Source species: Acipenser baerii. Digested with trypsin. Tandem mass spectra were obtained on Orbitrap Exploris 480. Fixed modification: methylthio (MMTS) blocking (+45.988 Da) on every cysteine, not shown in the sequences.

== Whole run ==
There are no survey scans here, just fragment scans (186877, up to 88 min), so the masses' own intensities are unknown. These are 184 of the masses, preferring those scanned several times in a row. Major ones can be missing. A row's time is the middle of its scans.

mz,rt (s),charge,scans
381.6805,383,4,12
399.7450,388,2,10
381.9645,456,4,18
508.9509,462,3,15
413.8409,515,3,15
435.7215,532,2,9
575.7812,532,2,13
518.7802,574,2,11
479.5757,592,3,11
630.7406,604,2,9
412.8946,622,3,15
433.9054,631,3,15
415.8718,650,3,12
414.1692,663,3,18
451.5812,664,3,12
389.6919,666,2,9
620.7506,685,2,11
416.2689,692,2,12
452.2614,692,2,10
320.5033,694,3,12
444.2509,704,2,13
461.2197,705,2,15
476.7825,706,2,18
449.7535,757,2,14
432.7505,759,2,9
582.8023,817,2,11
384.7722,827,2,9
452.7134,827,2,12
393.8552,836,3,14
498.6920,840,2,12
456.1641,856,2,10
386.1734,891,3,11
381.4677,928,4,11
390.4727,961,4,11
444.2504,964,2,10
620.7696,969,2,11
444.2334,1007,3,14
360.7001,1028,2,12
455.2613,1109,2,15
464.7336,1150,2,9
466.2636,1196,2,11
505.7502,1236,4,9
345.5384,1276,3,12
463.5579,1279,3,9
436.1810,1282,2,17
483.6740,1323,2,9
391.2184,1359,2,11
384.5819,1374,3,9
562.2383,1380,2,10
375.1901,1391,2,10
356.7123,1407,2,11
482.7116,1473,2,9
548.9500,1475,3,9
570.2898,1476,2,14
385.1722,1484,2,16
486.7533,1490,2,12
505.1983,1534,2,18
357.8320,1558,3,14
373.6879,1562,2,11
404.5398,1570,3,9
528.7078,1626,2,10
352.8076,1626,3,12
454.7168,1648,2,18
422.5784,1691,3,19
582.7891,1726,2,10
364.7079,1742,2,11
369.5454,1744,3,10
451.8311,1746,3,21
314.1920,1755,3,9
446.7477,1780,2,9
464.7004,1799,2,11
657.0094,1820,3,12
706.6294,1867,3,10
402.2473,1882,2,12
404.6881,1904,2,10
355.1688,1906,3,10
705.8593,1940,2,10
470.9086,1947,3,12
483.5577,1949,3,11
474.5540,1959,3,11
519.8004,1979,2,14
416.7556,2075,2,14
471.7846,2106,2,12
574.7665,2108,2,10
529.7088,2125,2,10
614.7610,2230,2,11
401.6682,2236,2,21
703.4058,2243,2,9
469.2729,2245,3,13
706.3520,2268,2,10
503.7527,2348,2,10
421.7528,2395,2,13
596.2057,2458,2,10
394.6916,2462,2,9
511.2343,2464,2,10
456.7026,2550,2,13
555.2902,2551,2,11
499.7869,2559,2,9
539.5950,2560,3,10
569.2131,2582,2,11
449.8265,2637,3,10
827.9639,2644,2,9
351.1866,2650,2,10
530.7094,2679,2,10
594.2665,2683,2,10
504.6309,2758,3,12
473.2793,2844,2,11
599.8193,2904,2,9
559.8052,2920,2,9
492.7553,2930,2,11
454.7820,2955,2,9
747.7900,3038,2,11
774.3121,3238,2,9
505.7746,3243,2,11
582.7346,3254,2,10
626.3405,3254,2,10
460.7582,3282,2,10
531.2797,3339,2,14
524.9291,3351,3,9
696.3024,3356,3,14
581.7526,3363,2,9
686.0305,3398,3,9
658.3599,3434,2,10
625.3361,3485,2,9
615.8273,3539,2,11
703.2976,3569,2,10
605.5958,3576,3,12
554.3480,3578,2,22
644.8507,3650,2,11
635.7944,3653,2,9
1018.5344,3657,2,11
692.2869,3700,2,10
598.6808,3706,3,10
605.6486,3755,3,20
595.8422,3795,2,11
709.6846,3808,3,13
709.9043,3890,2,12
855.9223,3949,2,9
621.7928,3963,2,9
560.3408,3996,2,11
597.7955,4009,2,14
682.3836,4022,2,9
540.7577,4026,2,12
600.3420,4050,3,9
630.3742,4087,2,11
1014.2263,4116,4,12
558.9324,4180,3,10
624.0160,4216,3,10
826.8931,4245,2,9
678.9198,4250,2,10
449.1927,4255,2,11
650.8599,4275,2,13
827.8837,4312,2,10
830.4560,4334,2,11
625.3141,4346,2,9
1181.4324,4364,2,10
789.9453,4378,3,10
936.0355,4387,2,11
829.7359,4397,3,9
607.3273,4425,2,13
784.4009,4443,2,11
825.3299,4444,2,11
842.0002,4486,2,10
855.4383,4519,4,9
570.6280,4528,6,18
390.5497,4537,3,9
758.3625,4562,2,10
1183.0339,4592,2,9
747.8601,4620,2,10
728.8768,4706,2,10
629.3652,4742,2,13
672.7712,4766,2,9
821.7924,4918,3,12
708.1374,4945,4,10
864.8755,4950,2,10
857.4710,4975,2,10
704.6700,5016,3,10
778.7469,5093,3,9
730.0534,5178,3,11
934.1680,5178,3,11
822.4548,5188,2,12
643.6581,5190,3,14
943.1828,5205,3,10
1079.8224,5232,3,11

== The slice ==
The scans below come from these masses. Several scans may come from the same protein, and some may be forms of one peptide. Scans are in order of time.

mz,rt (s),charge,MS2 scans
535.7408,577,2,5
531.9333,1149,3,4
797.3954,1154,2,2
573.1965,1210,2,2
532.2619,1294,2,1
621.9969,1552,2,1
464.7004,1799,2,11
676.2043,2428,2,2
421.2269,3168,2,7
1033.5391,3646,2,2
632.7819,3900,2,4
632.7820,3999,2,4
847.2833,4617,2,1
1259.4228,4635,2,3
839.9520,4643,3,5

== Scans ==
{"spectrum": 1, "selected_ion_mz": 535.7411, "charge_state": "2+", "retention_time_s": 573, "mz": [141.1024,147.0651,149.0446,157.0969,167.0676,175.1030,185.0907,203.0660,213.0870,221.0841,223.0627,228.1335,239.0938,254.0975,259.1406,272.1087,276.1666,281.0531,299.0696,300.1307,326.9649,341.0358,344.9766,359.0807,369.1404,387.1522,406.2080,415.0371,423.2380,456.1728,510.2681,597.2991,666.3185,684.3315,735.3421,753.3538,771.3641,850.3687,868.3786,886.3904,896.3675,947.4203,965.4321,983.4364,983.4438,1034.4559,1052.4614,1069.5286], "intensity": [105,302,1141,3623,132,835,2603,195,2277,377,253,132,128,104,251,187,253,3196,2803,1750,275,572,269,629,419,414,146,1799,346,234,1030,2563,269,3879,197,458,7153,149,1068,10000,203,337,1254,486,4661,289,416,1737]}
Best candidate: SPDSSSSFTR
Probability correct: 99%
Fragment ions:
a2+	157.0969
b2+	185.0907
internal DS	203.0660
internal PD	213.0870
y2-NH3+	259.1406
y2+	276.1666
b4-H2O+	369.1404
b4+	387.1522
y3-NH3+	406.2080
y3+	423.2380
b5-H2O+	456.1728
y4+	510.2681
y5+	597.2991
y6-H2O+	666.3185
y6+	684.3315
y7-H2O+	753.3538
y7+	771.3641
y8-H2O+	868.3786
y8+	886.3904
b9+	896.3675
y9-H2O+	965.4321
y9+	983.4438

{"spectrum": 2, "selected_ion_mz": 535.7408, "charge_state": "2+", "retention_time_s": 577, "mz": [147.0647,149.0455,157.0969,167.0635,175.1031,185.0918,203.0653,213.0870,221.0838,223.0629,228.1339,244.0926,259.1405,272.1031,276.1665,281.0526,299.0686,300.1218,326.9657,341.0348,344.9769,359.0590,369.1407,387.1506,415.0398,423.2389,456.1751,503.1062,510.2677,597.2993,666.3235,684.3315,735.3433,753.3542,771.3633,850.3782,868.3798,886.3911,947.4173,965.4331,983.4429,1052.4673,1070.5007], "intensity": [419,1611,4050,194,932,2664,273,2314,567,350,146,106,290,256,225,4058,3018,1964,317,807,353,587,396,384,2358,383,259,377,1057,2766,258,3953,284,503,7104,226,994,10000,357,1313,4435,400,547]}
Same precursor as scan 1 and at about the same time. Shared peaks include that scan's y2+, y3+, y4+, y5+, y6+, y7+, y8+ and y9+.
Best candidate: SPDSSSSFTR
Probability correct: 99%
Fragment ions:
a2+	157.0969
b2+	185.0918
internal DS	203.0653
internal PD	213.0870
y2-NH3+	259.1405
y2+	276.1665
b3+	300.1218
b4-H2O+	369.1407
b4+	387.1506
y3+	423.2389
b5-H2O+	456.1751
y4+	510.2677
y5+	597.2993
y6-H2O+	666.3235
y6+	684.3315
y7-H2O+	753.3542
y7+	771.3633
y8-H2O+	868.3798
y8+	886.3911
y9-H2O+	965.4331
y9+	983.4429

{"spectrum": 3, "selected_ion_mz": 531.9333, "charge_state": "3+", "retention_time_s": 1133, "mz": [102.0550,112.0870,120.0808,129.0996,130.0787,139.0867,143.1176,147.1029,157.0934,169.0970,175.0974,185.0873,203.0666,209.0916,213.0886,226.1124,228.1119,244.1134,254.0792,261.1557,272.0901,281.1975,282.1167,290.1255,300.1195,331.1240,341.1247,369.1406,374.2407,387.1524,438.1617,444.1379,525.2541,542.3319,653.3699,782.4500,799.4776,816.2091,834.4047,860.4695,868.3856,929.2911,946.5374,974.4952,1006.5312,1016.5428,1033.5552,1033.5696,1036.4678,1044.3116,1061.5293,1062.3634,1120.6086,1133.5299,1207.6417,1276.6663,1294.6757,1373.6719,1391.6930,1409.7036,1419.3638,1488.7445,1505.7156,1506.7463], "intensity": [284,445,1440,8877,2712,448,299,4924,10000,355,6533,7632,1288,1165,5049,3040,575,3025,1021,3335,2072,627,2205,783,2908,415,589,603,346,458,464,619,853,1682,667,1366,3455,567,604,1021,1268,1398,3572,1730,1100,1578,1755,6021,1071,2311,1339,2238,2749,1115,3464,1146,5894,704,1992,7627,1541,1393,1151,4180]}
Against scan 1, this peptide measures about 523.31 Da heavier. Recurring here: scan 1's b4+. Shifted by that mass: scan 1's y2+ to 799.4776 (y7+ here), y3+ to 946.5374 (y8+ here), y4+ to 1033.5696 (y9+ here), y5+ to 1120.6086 (y10+ here), y6+ to 1207.6417 (y11+ here).
Best candidate: SPDSSSSFTRPALNK
Probability correct: 99%
Fragment ions:
immonium R-NH3	112.0870
immonium F	120.0808
y2+	261.1557
b3+	300.1195
b4-H2O+	369.1406
y3+	374.2407
b4+	387.1524
y5+	542.3319
y7-NH3+	782.4500
y7+	799.4776
y8+	946.5374
y9-NH3+	1016.5428
y9+	1033.5696
y10+	1120.6086
y11+	1207.6417
y12-H2O+	1276.6663
y12+	1294.6757
y13-H2O+	1391.6930
y13+	1409.7036
y14-H2O+	1488.7445
y14+	1506.7463

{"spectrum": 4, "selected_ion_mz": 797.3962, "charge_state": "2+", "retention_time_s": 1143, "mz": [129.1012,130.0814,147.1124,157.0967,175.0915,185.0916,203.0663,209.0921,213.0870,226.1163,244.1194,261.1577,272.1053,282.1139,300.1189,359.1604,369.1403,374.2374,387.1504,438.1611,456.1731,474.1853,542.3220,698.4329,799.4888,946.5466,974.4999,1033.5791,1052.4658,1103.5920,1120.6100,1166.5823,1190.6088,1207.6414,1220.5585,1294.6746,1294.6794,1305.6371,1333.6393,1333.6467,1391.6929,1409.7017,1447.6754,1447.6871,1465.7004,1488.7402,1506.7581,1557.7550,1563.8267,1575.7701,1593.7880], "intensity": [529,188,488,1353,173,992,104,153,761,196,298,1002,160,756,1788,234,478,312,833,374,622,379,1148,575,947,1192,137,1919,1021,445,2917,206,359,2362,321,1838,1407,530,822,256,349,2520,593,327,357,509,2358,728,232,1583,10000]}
The same neutral mass as scan 3, in a different charge state and at about the same time. The peaks in common include that scan's y7+, y8+, y9+, y10+, y11+, y12+, y13+ and y14+.
Best candidate: SPDSSSSFTRPALNK
Probability correct: 99%
Fragment ions:
y1-H2O+	129.1012
y1+	147.1124
a2+	157.0967
b2+	185.0916
internal DS	203.0663
internal PD	213.0870
y2+	261.1577
b3+	300.1189
b4-H2O+	369.1403
y3+	374.2374
b4+	387.1504
b5-H2O+	456.1731
b5+	474.1853
y5+	542.3220
y6+	698.4329
y7+	799.4888
y8+	946.5466
y9+	1033.5791
b10+	1052.4658
y10-NH3+	1103.5920
y10+	1120.6100
y11-NH3+	1190.6088
y11+	1207.6414
b12+	1220.5585
y12+	1294.6746
a13+	1305.6371
b13+	1333.6393
y13-H2O+	1391.6929
y13+	1409.7017
b14+	1447.6754
y14-H2O+	1488.7402
y14+	1506.7581
prec+	1593.7880

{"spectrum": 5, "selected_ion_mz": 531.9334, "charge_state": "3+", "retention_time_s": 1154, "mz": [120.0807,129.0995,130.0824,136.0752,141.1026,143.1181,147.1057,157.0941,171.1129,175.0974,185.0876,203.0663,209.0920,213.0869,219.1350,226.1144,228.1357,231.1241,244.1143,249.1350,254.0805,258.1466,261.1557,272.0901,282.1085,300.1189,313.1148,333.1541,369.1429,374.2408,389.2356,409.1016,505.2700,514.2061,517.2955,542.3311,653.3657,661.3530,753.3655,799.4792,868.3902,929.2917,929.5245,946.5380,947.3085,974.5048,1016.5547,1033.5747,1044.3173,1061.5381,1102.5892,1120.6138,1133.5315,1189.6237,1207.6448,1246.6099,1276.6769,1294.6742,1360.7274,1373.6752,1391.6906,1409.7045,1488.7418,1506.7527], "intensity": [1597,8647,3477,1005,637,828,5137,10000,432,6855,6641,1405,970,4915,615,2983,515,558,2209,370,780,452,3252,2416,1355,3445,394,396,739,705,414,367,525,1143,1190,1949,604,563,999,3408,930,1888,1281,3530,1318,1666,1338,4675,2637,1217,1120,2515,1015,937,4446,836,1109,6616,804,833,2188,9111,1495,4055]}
Same precursor as scan 3 and at about the same time. Shared peaks include that scan's y7+, y8+, y9+, y10+, y11+, y12+, y13+ and y14+.
Best candidate: SPDSSSSFTRPALNK
Probability correct: 99%
Fragment ions:
immonium F	120.0807
internal DS	203.0663
internal PD	213.0869
internal LN	228.1357
y2+	261.1557
b3-H2O+	282.1085
b3+	300.1189
b4-H2O+	369.1429
y3+	374.2408
y9++	517.2955
y5+	542.3311
y7+	799.4792
y8-NH3+	929.5245
y8+	946.5380
y9-NH3+	1016.5547
y9+	1033.5747
y10-H2O+	1102.5892
y10+	1120.6138
y11-H2O+	1189.6237
y11+	1207.6448
y12-H2O+	1276.6769
y12+	1294.6742
y13-H2O+	1391.6906
y13+	1409.7045
y14-H2O+	1488.7418
y14+	1506.7527

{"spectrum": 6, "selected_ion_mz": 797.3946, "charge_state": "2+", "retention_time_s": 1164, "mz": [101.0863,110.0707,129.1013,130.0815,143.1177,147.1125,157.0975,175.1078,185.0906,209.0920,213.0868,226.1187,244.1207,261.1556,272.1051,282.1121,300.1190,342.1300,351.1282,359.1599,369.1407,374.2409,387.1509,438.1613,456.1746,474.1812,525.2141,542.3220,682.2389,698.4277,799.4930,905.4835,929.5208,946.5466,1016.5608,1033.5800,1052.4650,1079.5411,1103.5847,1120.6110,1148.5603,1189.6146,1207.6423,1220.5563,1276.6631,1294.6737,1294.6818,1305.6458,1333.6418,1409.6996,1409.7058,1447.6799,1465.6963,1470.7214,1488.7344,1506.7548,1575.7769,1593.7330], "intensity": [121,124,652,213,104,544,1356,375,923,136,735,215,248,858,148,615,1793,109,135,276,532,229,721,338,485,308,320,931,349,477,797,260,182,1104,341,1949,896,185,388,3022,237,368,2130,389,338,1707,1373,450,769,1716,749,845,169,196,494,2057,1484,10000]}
The same precursor as scan 4 and at about the same time. Recurring here: scan 4's y6+, y8+, y9+, y10+, y11+, y12+, y13+ and y14+.
Best candidate: SPDSSSSFTRPALNK
Probability correct: 99%
Fragment ions:
y1-H2O+	129.1013
y1+	147.1125
a2+	157.0975
b2+	185.0906
internal PD	213.0868
y2+	261.1556
b3+	300.1190
b4-H2O+	369.1407
y3+	374.2409
b4+	387.1509
b5-H2O+	456.1746
b5+	474.1812
y6+	698.4277
y8-NH3+	929.5208
y8+	946.5466
y9-NH3+	1016.5608
y9+	1033.5800
b10+	1052.4650
y10-NH3+	1103.5847
y10+	1120.6110
y11+	1207.6423
b12+	1220.5563
y12-H2O+	1276.6631
y12+	1294.6737
a13+	1305.6458
b13+	1333.6418
y13+	1409.6996
b14+	1447.6799
y14-H2O+	1488.7344
y14+	1506.7548

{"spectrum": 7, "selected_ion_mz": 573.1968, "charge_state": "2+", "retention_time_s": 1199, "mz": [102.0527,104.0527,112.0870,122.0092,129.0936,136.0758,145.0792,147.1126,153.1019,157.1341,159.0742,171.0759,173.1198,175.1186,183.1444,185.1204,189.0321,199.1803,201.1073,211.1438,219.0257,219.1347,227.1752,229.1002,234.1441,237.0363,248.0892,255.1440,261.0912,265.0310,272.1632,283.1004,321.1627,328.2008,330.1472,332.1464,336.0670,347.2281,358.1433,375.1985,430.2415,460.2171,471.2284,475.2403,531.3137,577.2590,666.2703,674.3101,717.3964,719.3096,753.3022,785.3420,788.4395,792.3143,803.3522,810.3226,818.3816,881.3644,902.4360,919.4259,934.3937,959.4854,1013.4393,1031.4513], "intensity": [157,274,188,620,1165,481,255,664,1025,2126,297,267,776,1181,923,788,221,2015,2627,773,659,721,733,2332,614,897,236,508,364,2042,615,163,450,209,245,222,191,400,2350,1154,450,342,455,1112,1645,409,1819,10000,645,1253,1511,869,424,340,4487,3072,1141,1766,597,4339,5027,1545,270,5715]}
Best candidate: CDAGSCSGTPR
Probability correct: 99%
Fragment ions:
immonium R-NH3	112.0870
a1+	122.0092
y1+	175.1186
a2+	237.0363
y2-NH3+	255.1440
b2+	265.0310
b3+	336.0670
y4+	430.2415
y6+	666.2703
y7+	753.3022
y8-H2O+	792.3143
y8+	810.3226
y9+	881.3644

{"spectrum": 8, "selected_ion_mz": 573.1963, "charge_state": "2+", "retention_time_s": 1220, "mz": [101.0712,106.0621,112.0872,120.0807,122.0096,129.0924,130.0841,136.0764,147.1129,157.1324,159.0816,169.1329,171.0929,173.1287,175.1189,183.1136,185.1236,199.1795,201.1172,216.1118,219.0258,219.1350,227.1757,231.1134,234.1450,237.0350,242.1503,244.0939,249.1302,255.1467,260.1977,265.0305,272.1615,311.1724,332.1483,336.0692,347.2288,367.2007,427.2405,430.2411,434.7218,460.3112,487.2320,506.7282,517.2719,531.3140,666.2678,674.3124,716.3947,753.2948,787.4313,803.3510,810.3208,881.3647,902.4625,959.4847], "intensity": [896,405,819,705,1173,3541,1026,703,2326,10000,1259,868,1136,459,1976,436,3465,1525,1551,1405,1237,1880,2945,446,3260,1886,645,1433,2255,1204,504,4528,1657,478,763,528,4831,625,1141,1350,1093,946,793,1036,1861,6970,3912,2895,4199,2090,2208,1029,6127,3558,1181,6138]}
The same precursor as scan 7 and at about the same time. The peaks in common include that scan's b2+, b3+, y1+, y4+, y6+, y7+, y8+ and y9+.
Best candidate: CDAGSCSGTPR
Probability correct: 99%
Fragment ions:
immonium R-NH3	112.0872
a1+	122.0096
y1+	175.1189
a2+	237.0350
internal DAG	244.0939
y2-NH3+	255.1467
b2+	265.0305
b3+	336.0692
y4+	430.2411
y5+	517.2719
y6+	666.2678
y7+	753.2948
y8+	810.3208
y9+	881.3647

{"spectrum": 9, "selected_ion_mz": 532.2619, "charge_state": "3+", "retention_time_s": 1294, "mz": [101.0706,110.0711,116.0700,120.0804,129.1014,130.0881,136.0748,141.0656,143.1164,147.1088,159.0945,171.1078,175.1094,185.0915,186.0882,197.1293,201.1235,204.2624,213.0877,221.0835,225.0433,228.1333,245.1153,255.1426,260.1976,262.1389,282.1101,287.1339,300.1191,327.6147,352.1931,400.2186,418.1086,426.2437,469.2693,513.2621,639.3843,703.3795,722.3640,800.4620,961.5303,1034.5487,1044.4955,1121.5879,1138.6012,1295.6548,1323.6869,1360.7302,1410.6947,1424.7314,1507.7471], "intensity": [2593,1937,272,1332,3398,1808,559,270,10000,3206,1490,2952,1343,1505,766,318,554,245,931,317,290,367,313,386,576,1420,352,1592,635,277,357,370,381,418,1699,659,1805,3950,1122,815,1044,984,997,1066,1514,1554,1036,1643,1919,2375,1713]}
Relative to scan 5, this peptide measures about 0.99 Da heavier. Shared peaks include that scan's b3+. Moved by the same mass: that scan's y2+ to 262.1389, y7+ to 800.4620, y9+ to 1034.5487, y10+ to 1121.5879, y12+ to 1295.6548.
Best candidate: SPDSSSSFTRPALN(deam)K
Probability correct: 99%
Fragment ions:
immonium F	120.0804
y1-H2O+	129.1014
y1-NH3+	130.0881
b2+	185.0915
y2-NH3+	245.1153
y2+	262.1389
b3-H2O+	282.1101
b3+	300.1191
internal TRPA	426.2437
y7+	800.4620
y9+	1034.5487
y10+	1121.5879
y12+	1295.6548
y13+	1410.6947
y14+	1507.7471

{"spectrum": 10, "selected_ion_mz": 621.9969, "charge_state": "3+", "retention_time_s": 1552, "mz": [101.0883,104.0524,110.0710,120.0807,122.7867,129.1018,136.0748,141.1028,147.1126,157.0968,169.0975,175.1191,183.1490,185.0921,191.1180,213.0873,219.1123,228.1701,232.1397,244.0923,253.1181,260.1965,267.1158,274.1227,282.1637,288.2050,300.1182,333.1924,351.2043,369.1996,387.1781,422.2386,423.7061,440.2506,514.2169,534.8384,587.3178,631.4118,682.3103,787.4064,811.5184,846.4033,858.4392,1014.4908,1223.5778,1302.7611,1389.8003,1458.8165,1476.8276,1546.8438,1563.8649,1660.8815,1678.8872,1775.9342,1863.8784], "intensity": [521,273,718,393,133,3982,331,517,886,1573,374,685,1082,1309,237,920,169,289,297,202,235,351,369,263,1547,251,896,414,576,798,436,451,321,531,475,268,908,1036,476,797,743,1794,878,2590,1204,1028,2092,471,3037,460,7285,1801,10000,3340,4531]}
Best candidate: SPDSSSSFTRPALNKLR as its M+1 isotope
Probability correct: 99%
Fragment ions:
immonium F	120.0807
internal PA-CO	141.1028
a2+	157.0968
internal PA	169.0975
y1+	175.1191
b2+	185.0921
internal PD	213.0873
y2+	288.2050
b3+	300.1182
y9++	534.8384
y7+	811.5184
y11+	1302.7611
y12+	1389.8003
y13-H2O+	1458.8165
y13+	1476.8276
y14-NH3+	1546.8438
y14+	1563.8649
y15-H2O+	1660.8815
y15+	1678.8872
y16+	1775.9342

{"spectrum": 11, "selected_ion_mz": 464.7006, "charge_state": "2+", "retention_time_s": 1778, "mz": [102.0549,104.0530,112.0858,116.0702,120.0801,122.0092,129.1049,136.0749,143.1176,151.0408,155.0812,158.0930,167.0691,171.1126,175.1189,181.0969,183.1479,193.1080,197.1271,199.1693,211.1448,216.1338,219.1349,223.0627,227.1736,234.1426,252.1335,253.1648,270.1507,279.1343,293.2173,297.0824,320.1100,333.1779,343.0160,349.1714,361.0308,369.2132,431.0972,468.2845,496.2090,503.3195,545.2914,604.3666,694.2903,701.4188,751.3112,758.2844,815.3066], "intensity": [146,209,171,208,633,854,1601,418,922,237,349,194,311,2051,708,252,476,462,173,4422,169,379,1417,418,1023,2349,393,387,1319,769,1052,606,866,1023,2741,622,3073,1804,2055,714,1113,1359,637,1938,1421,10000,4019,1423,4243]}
Best candidate: LGCLM(ox)DSK
Probability correct: 99%
Fragment ions:
immonium M	104.0530
a2+	143.1176
b2+	171.1126
y2-H2O+	216.1338
y2+	234.1426
b3+	320.1100
y3+	349.1714
y4+	496.2090
y5-CH4SO+	545.2914
y6-CH4SO+	694.2903
y7-CH4SO+	751.3112
y6+	758.2844
y7+	815.3066

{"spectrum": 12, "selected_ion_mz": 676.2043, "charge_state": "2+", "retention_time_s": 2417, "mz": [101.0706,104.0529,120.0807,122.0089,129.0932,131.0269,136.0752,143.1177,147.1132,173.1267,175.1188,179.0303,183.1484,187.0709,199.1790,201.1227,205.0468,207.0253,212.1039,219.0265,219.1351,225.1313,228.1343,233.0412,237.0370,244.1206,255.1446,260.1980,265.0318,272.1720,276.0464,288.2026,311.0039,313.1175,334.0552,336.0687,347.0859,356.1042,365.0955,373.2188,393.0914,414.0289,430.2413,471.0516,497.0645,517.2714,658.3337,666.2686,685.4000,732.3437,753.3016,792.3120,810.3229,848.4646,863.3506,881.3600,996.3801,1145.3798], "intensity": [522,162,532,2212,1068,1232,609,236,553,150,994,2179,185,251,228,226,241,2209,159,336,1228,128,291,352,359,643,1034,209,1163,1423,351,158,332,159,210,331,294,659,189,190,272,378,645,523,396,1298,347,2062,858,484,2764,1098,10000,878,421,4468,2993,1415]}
Compared with scan 7, the neutral mass is about 206.01 Da heavier. Shared peaks include scan 7's y1+, y4+, y6+, y7+, y8+ and y9+. Shifted by that mass: scan 7's b2+ to 471.0516 (b4+ here).
Best candidate: GCCDAGSCSGTPR
Probability correct: 99%
Fragment ions:
y1+	175.1188
a2+	179.0303
internal DA	187.0709
b2+	207.0253
internal SC-H2O	219.0265
internal SC	237.0370
y2-NH3+	255.1446
internal CD	265.0318
y2+	272.1720
internal CDA	336.0687
internal AGSC	365.0955
y3+	373.2188
internal CDAG	393.0914
internal CCD	414.0289
y4+	430.2413
b4+	471.0516
y5+	517.2714
y6+	666.2686
y7+	753.3016
y8-H2O+	792.3120
y8+	810.3229
y9-H2O+	863.3506
y9+	881.3600
y10+	996.3801
y11+	1145.3798

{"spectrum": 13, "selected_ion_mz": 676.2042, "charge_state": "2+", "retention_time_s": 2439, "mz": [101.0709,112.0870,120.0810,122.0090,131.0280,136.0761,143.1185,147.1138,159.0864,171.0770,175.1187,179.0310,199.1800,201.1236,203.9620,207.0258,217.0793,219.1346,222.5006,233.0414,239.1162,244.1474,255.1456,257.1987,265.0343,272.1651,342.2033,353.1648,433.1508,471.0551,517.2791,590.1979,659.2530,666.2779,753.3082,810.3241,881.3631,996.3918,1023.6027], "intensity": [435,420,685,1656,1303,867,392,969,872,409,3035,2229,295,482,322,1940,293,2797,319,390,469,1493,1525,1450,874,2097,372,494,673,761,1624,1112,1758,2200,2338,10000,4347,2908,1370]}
The same precursor as scan 12 and at about the same time. The peaks in common include scan 12's b4+, y1+, y5+, y6+, y7+, y8+, y9+ and y10+.
Best candidate: GCCDAGSCSGTPR
Probability correct: 99%
Fragment ions:
immonium R-NH3	112.0870
y1+	175.1187
a2+	179.0310
b2+	207.0258
y2-NH3+	255.1456
internal CD	265.0343
b4+	471.0551
y5+	517.2791
y6+	666.2779
y7+	753.3082
y8+	810.3241
y9+	881.3631
y10+	996.3918

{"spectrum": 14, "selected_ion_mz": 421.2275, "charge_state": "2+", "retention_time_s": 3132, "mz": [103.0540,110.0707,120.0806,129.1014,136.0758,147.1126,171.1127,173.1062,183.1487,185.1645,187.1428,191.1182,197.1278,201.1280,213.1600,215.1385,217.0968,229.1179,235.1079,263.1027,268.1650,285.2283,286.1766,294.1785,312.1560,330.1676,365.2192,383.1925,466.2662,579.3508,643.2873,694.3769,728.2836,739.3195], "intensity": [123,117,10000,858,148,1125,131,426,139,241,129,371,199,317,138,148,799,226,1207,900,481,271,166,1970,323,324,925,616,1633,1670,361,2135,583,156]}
Best candidate: FDITAFK
Probability correct: 99%
Fragment ions:
immonium F	120.0806
y1-H2O+	129.1014
y1+	147.1126
internal IT-CO	187.1428
internal IT-H2O	197.1278
internal IT	215.1385
internal DI	229.1179
a2+	235.1079
b2+	263.1027
internal ITA-H2O	268.1650
internal ITA	286.1766
y2+	294.1785
internal DIT-H2O	312.1560
internal DIT	330.1676
y3+	365.2192
y4+	466.2662
y5+	579.3508
y6+	694.3769

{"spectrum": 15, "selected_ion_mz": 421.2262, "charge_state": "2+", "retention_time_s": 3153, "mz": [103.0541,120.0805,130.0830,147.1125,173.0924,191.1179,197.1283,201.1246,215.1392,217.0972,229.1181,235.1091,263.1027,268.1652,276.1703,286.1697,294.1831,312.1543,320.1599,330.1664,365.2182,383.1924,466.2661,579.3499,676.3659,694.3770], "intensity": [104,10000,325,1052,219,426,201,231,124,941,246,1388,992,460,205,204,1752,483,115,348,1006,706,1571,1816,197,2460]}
Same precursor as scan 14 and at about the same time. The peaks in common include scan 14's b2+, y1+, y2+, y3+, y4+, y5+ and y6+.
Best candidate: FDITAFK
Probability correct: 99%
Fragment ions:
immonium F	120.0805
y1+	147.1125
internal TA	173.0924
internal IT-H2O	197.1283
internal DI-CO	201.1246
internal IT	215.1392
internal DI	229.1181
a2+	235.1091
b2+	263.1027
y2-H2O+	276.1703
y2+	294.1831
internal DIT-H2O	312.1543
internal TAF	320.1599
internal DIT	330.1664
y3+	365.2182
y4+	466.2661
y5+	579.3499
y6-H2O+	676.3659
y6+	694.3770

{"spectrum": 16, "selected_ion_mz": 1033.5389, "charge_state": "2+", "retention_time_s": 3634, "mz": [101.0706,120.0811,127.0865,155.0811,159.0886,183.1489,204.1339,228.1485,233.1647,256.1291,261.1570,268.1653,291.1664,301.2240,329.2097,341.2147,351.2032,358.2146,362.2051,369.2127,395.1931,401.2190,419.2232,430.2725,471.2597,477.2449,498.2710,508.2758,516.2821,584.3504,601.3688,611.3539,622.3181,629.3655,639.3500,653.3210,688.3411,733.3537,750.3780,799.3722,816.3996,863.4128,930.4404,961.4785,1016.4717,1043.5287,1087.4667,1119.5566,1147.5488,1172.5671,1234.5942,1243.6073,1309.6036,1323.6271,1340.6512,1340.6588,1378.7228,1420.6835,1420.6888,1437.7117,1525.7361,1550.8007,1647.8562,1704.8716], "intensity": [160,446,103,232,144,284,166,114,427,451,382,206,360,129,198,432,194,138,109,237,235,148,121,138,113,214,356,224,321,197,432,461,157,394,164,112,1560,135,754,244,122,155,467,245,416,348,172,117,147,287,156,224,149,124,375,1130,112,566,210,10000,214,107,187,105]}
Best candidate: FLTGPLPPAEINQPNWSGK
Probability correct: 99%
Fragment ions:
immonium Q	101.0706
immonium F	120.0811
internal GP-CO	127.0865
internal GP	155.0811
y2+	204.1339
a2+	233.1647
internal TGP	256.1291
b2+	261.1570
internal GPL	268.1653
y3+	291.1664
b3+	362.2051
internal LTGP	369.2127
internal PPAE	395.1931
b4-H2O+	401.2190
y4+	477.2449
b5-H2O+	498.2710
internal PPAEI	508.2758
b5+	516.2821
a6+	601.3688
b6-H2O+	611.3539
internal PPAEIN	622.3181
b6+	629.3655
internal PAEINQ	653.3210
y6+	688.3411
y7-NH3+	799.3722
y7+	816.3996
y8+	930.4404
y9+	1043.5287
y10+	1172.5671
y11+	1243.6073
y12-NH3+	1323.6271
y12+	1340.6588
y13-NH3+	1420.6835
y13+	1437.7117
y14+	1550.8007
y15+	1647.8562
y16+	1704.8716

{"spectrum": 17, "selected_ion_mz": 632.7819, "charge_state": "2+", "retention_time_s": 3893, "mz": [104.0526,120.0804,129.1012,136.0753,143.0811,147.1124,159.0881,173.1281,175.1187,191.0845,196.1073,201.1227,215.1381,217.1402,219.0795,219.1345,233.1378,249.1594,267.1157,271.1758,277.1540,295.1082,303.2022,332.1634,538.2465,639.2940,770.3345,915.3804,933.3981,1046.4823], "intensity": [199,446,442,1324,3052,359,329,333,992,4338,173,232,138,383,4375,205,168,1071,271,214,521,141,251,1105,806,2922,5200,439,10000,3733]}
Best candidate: SMIYMTCTLR
Probability correct: 99%
Fragment ions:
immonium M	104.0526
immonium Y	136.0753
y1+	175.1187
a2+	191.0845
internal TL	215.1381
b2+	219.0795
internal IY-CO	249.1594
internal YM-CO	267.1157
y2-NH3+	271.1758
internal IY	277.1540
internal YM	295.1082
b3+	332.1634
y4+	538.2465
y5+	639.2940
y6+	770.3345
y7-H2O+	915.3804
y7+	933.3981
y8+	1046.4823

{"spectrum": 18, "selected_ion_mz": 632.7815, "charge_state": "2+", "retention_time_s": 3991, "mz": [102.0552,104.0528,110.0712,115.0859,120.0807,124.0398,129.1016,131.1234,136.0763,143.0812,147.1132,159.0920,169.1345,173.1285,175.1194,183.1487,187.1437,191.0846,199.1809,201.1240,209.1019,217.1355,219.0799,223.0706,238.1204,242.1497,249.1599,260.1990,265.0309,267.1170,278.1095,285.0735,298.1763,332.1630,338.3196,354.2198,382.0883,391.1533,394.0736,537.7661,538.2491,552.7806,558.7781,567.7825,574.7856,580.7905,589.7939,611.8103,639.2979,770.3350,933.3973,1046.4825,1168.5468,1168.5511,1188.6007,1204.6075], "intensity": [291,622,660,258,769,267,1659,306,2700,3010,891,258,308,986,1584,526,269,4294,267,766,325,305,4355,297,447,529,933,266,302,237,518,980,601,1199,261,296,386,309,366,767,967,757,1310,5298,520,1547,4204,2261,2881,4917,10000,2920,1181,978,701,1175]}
Same precursor as scan 17, but 2 min later. Shared peaks include that scan's b2+, b3+, y1+, y4+, y5+, y6+, y7+ and y8+.
Best candidate: SMIYMTCTLR
Probability correct: 99%
Fragment ions:
immonium M	104.0528
immonium Y	136.0763
y1+	175.1194
a2+	191.0846
b2+	219.0799
b3+	332.1630
y4+	538.2491
y5+	639.2979
y6+	770.3350
y7+	933.3973
y8+	1046.4825

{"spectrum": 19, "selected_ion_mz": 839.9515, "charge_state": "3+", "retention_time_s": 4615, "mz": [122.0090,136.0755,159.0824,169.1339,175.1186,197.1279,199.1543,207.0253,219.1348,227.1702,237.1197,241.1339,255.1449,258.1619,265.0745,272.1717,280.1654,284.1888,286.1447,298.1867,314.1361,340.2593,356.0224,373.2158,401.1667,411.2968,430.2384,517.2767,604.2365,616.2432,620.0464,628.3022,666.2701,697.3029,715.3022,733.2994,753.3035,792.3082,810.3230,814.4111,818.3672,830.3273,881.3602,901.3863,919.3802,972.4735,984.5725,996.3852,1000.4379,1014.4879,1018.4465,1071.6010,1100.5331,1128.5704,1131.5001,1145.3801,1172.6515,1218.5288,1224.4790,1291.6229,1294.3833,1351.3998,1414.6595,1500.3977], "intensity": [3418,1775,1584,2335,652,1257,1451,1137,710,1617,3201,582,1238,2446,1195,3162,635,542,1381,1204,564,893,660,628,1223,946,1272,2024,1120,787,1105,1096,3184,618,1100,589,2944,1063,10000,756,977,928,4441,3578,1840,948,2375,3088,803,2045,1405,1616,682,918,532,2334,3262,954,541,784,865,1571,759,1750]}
Compared with scan 12, the neutral mass is about 1166.44 Da heavier. Shared peaks include scan 12's y4+, y5+, y6+, y7+, y8+, y9+, y10+ and y11+.
Best candidate: WVSEDGSSAVCGCCDAGSCSGTPR
Probability correct: 99%
Fragment ions:
y1+	175.1186
internal CG	207.0253
y2-NH3+	255.1449
a2+	258.1619
y2+	272.1717
internal CGC	356.0224
y3+	373.2158
y4+	430.2384
y5+	517.2767
y6+	666.2701
y7+	753.3035
y8-H2O+	792.3082
y8+	810.3230
b8-H2O+	830.3273
y9+	881.3602
b9+	919.3802
y10+	996.3852
b10-H2O+	1000.4379
b10+	1018.4465
y11+	1145.3801
b12+	1224.4790
y12+	1294.3833
y13+	1351.3998
y14+	1500.3977

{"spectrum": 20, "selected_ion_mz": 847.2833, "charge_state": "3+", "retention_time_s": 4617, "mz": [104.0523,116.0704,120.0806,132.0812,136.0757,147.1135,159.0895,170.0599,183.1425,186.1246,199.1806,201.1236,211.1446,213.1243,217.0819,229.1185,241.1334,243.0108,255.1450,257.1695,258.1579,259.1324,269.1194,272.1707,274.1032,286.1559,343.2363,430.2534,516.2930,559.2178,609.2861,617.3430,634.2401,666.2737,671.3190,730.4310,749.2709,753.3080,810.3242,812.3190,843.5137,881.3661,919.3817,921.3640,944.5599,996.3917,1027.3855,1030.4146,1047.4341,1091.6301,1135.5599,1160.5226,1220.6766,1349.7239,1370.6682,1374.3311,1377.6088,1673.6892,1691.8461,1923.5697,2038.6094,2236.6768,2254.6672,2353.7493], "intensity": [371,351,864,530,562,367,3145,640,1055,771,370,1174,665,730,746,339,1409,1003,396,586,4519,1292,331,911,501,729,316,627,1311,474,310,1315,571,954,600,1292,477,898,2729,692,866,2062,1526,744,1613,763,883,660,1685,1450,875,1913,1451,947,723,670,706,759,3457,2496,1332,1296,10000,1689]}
Best candidate: WVSEDGSSAVCGCCDAGSCSGTPR + a sodium ion in place of a proton (+21.982 Da) (site open)
Probability correct: 40%
Fragment ions:
immonium W	159.0895
internal SE	217.0819
y2-NH3+	255.1450
a2+	258.1579
y2+	272.1707
b2+	286.1559
y6+	666.2737
y7+	753.3080
y8+	810.3242
y9+	881.3661
b9+	919.3817
y19+	1923.5697
y20+	2038.6094
y22-H2O+	2236.6768
y22+	2254.6672
y23+	2353.7493

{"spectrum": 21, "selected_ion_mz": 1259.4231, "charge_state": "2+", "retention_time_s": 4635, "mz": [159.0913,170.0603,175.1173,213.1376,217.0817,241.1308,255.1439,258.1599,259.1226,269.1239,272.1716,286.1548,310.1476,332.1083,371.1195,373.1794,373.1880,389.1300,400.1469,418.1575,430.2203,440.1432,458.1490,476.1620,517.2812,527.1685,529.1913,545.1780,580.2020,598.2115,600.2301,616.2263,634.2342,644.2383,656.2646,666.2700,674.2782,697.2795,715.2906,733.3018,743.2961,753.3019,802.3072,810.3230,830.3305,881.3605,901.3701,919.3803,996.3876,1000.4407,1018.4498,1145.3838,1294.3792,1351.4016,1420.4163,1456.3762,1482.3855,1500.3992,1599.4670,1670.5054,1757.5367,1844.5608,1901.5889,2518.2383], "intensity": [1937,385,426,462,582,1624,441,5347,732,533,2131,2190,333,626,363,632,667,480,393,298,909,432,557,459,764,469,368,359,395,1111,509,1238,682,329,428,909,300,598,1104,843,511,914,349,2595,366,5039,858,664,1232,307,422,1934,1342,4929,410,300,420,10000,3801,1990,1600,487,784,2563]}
Same neutral mass as scan 19, in a different charge state and at about the same time. The peaks in common include scan 19's y7+, y8+, y9+, y10+, y11+, y12+, y13+ and y14+.
Best candidate: WVSEDGSSAVCGCCDAGSCSGTPR
Probability correct: 99%
Fragment ions:
immonium W	159.0913
y1+	175.1173
internal SE	217.0817
y2-NH3+	255.1439
a2+	258.1599
y2+	272.1716
b2+	286.1548
internal SED	332.1083
b3+	373.1880
internal SEDG	389.1300
b6-H2O+	656.2646
y6+	666.2700
b6+	674.2782
b7-H2O+	743.2961
y7+	753.3019
y8+	810.3230
b8-H2O+	830.3305
y9+	881.3605
b9-H2O+	901.3701
b9+	919.3803
y10+	996.3876
b10-H2O+	1000.4407
b10+	1018.4498
y11+	1145.3838
y12+	1294.3792
y13+	1351.4016
y14-H2O+	1482.3855
y14+	1500.3992
y15+	1599.4670
y16+	1670.5054
y17+	1757.5367
y18+	1844.5608
y19+	1901.5889

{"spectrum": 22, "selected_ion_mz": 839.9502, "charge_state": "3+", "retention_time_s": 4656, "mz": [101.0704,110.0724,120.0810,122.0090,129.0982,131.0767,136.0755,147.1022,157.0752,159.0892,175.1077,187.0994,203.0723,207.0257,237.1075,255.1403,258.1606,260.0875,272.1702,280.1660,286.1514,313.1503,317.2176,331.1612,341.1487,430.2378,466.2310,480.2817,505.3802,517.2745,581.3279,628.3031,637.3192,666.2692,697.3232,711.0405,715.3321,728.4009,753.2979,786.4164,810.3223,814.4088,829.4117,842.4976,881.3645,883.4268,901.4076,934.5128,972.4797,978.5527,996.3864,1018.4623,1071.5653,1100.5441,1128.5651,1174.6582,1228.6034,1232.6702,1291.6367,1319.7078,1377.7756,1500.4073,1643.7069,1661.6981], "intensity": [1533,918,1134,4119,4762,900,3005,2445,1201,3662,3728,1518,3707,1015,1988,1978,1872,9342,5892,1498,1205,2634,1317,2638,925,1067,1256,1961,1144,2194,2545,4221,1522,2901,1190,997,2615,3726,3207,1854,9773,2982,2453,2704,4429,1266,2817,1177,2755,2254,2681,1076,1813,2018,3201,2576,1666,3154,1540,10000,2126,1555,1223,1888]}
The same neutral mass as scan 21, in a different charge state and at about the same time. Recurring here: scan 21's b10+, y2+, y6+, y7+, y8+, y9+, y10+ and y14+.
Best candidate: WVSEDGSSAVCGCCDAGSCSGTPR
Probability correct: 90%
Fragment ions:
immonium W	159.0892
y2-NH3+	255.1403
a2+	258.1606
internal DGS	260.0875
y2+	272.1702
b2+	286.1514
y4+	430.2378
y5+	517.2745
y6+	666.2692
y7+	753.2979
y8+	810.3223
y9+	881.3645
y10+	996.3864
b10+	1018.4623
y14+	1500.4073

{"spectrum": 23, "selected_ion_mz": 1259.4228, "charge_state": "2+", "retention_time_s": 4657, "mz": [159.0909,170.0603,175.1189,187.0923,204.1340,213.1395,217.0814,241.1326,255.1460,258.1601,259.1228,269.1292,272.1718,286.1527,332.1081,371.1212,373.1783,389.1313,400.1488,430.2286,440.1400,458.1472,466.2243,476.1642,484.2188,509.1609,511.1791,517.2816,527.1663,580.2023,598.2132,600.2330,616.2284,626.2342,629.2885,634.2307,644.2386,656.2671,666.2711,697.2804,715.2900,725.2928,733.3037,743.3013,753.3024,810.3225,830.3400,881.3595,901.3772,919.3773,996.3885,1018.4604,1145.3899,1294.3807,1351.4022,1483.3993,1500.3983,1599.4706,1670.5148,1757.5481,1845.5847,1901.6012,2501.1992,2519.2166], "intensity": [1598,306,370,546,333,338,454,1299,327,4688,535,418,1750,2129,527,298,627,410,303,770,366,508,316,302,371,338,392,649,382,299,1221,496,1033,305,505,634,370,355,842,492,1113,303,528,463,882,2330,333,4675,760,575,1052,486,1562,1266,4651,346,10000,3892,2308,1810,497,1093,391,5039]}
The same precursor as scan 21 and at about the same time. Recurring here: that scan's y11+, y12+, y13+, y14+, y15+, y16+, y17+ and y19+.
Best candidate: WVSEDGSSAVCGCCDAGSCSGTPR
Probability correct: 99%
Fragment ions:
immonium W	159.0909
y1+	175.1189
internal SE	217.0814
y2-NH3+	255.1460
a2+	258.1601
y2+	272.1718
b2+	286.1527
internal SED	332.1081
internal SEDG	389.1313
b4-H2O+	484.2188
b6-H2O+	656.2671
y6+	666.2711
b7-H2O+	743.3013
y7+	753.3024
y8+	810.3225
b8-H2O+	830.3400
y9+	881.3595
b9-H2O+	901.3772
b9+	919.3773
y10+	996.3885
y11+	1145.3899
y12+	1294.3807
y13+	1351.4022
y14+	1500.3983
y15+	1599.4706
y16+	1670.5148
y17+	1757.5481
y19+	1901.6012

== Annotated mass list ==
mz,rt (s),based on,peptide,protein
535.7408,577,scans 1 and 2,SPDSSSSFTR,ZP3
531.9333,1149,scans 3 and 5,SPDSSSSFTRPALNK,ZP3
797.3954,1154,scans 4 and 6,SPDSSSSFTRPALNK,ZP3
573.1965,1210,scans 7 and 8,CDAGSCSGTPR,ZP3
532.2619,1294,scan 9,SPDSSSSFTRPALN(deam)K,ZP3
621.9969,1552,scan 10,SPDSSSSFTRPALNKLR as its M+1 isotope,ZP3
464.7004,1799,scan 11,LGCLM(ox)DSK,ZP3
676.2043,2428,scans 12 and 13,GCCDAGSCSGTPR,ZP3
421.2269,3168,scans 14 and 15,FDITAFK,ZP3
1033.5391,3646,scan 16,FLTGPLPPAEINQPNWSGK,ZP3
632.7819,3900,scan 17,SMIYMTCTLR,ZP3
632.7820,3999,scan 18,SMIYMTCTLR,ZP3
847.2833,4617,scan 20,WVSEDGSSAVCGCCDAGSCSGTPR + a sodium ion in place of a proton (+21.982 Da) (site open) (only a guess),"ZP3, if the peptide is right"
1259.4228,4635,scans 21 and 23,WVSEDGSSAVCGCCDAGSCSGTPR,ZP3
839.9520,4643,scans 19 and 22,WVSEDGSSAVCGCCDAGSCSGTPR,ZP3

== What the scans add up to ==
- Scans 1, 2, 3, 4, 5, 6, 7, 8, 9, 10, 11, 12, 13, 14, 15, 16, 17, 18, 19, 21, 22 and 23: 10 peptides of Zona pellucida sperm-binding protein 3 (ZP3, A0AAD8FWR2, Acipenser oxyrinchus). These scans cover residues 272-303, 310-319 and 343-385 of its 533 residues. Scan 20 may belong here too.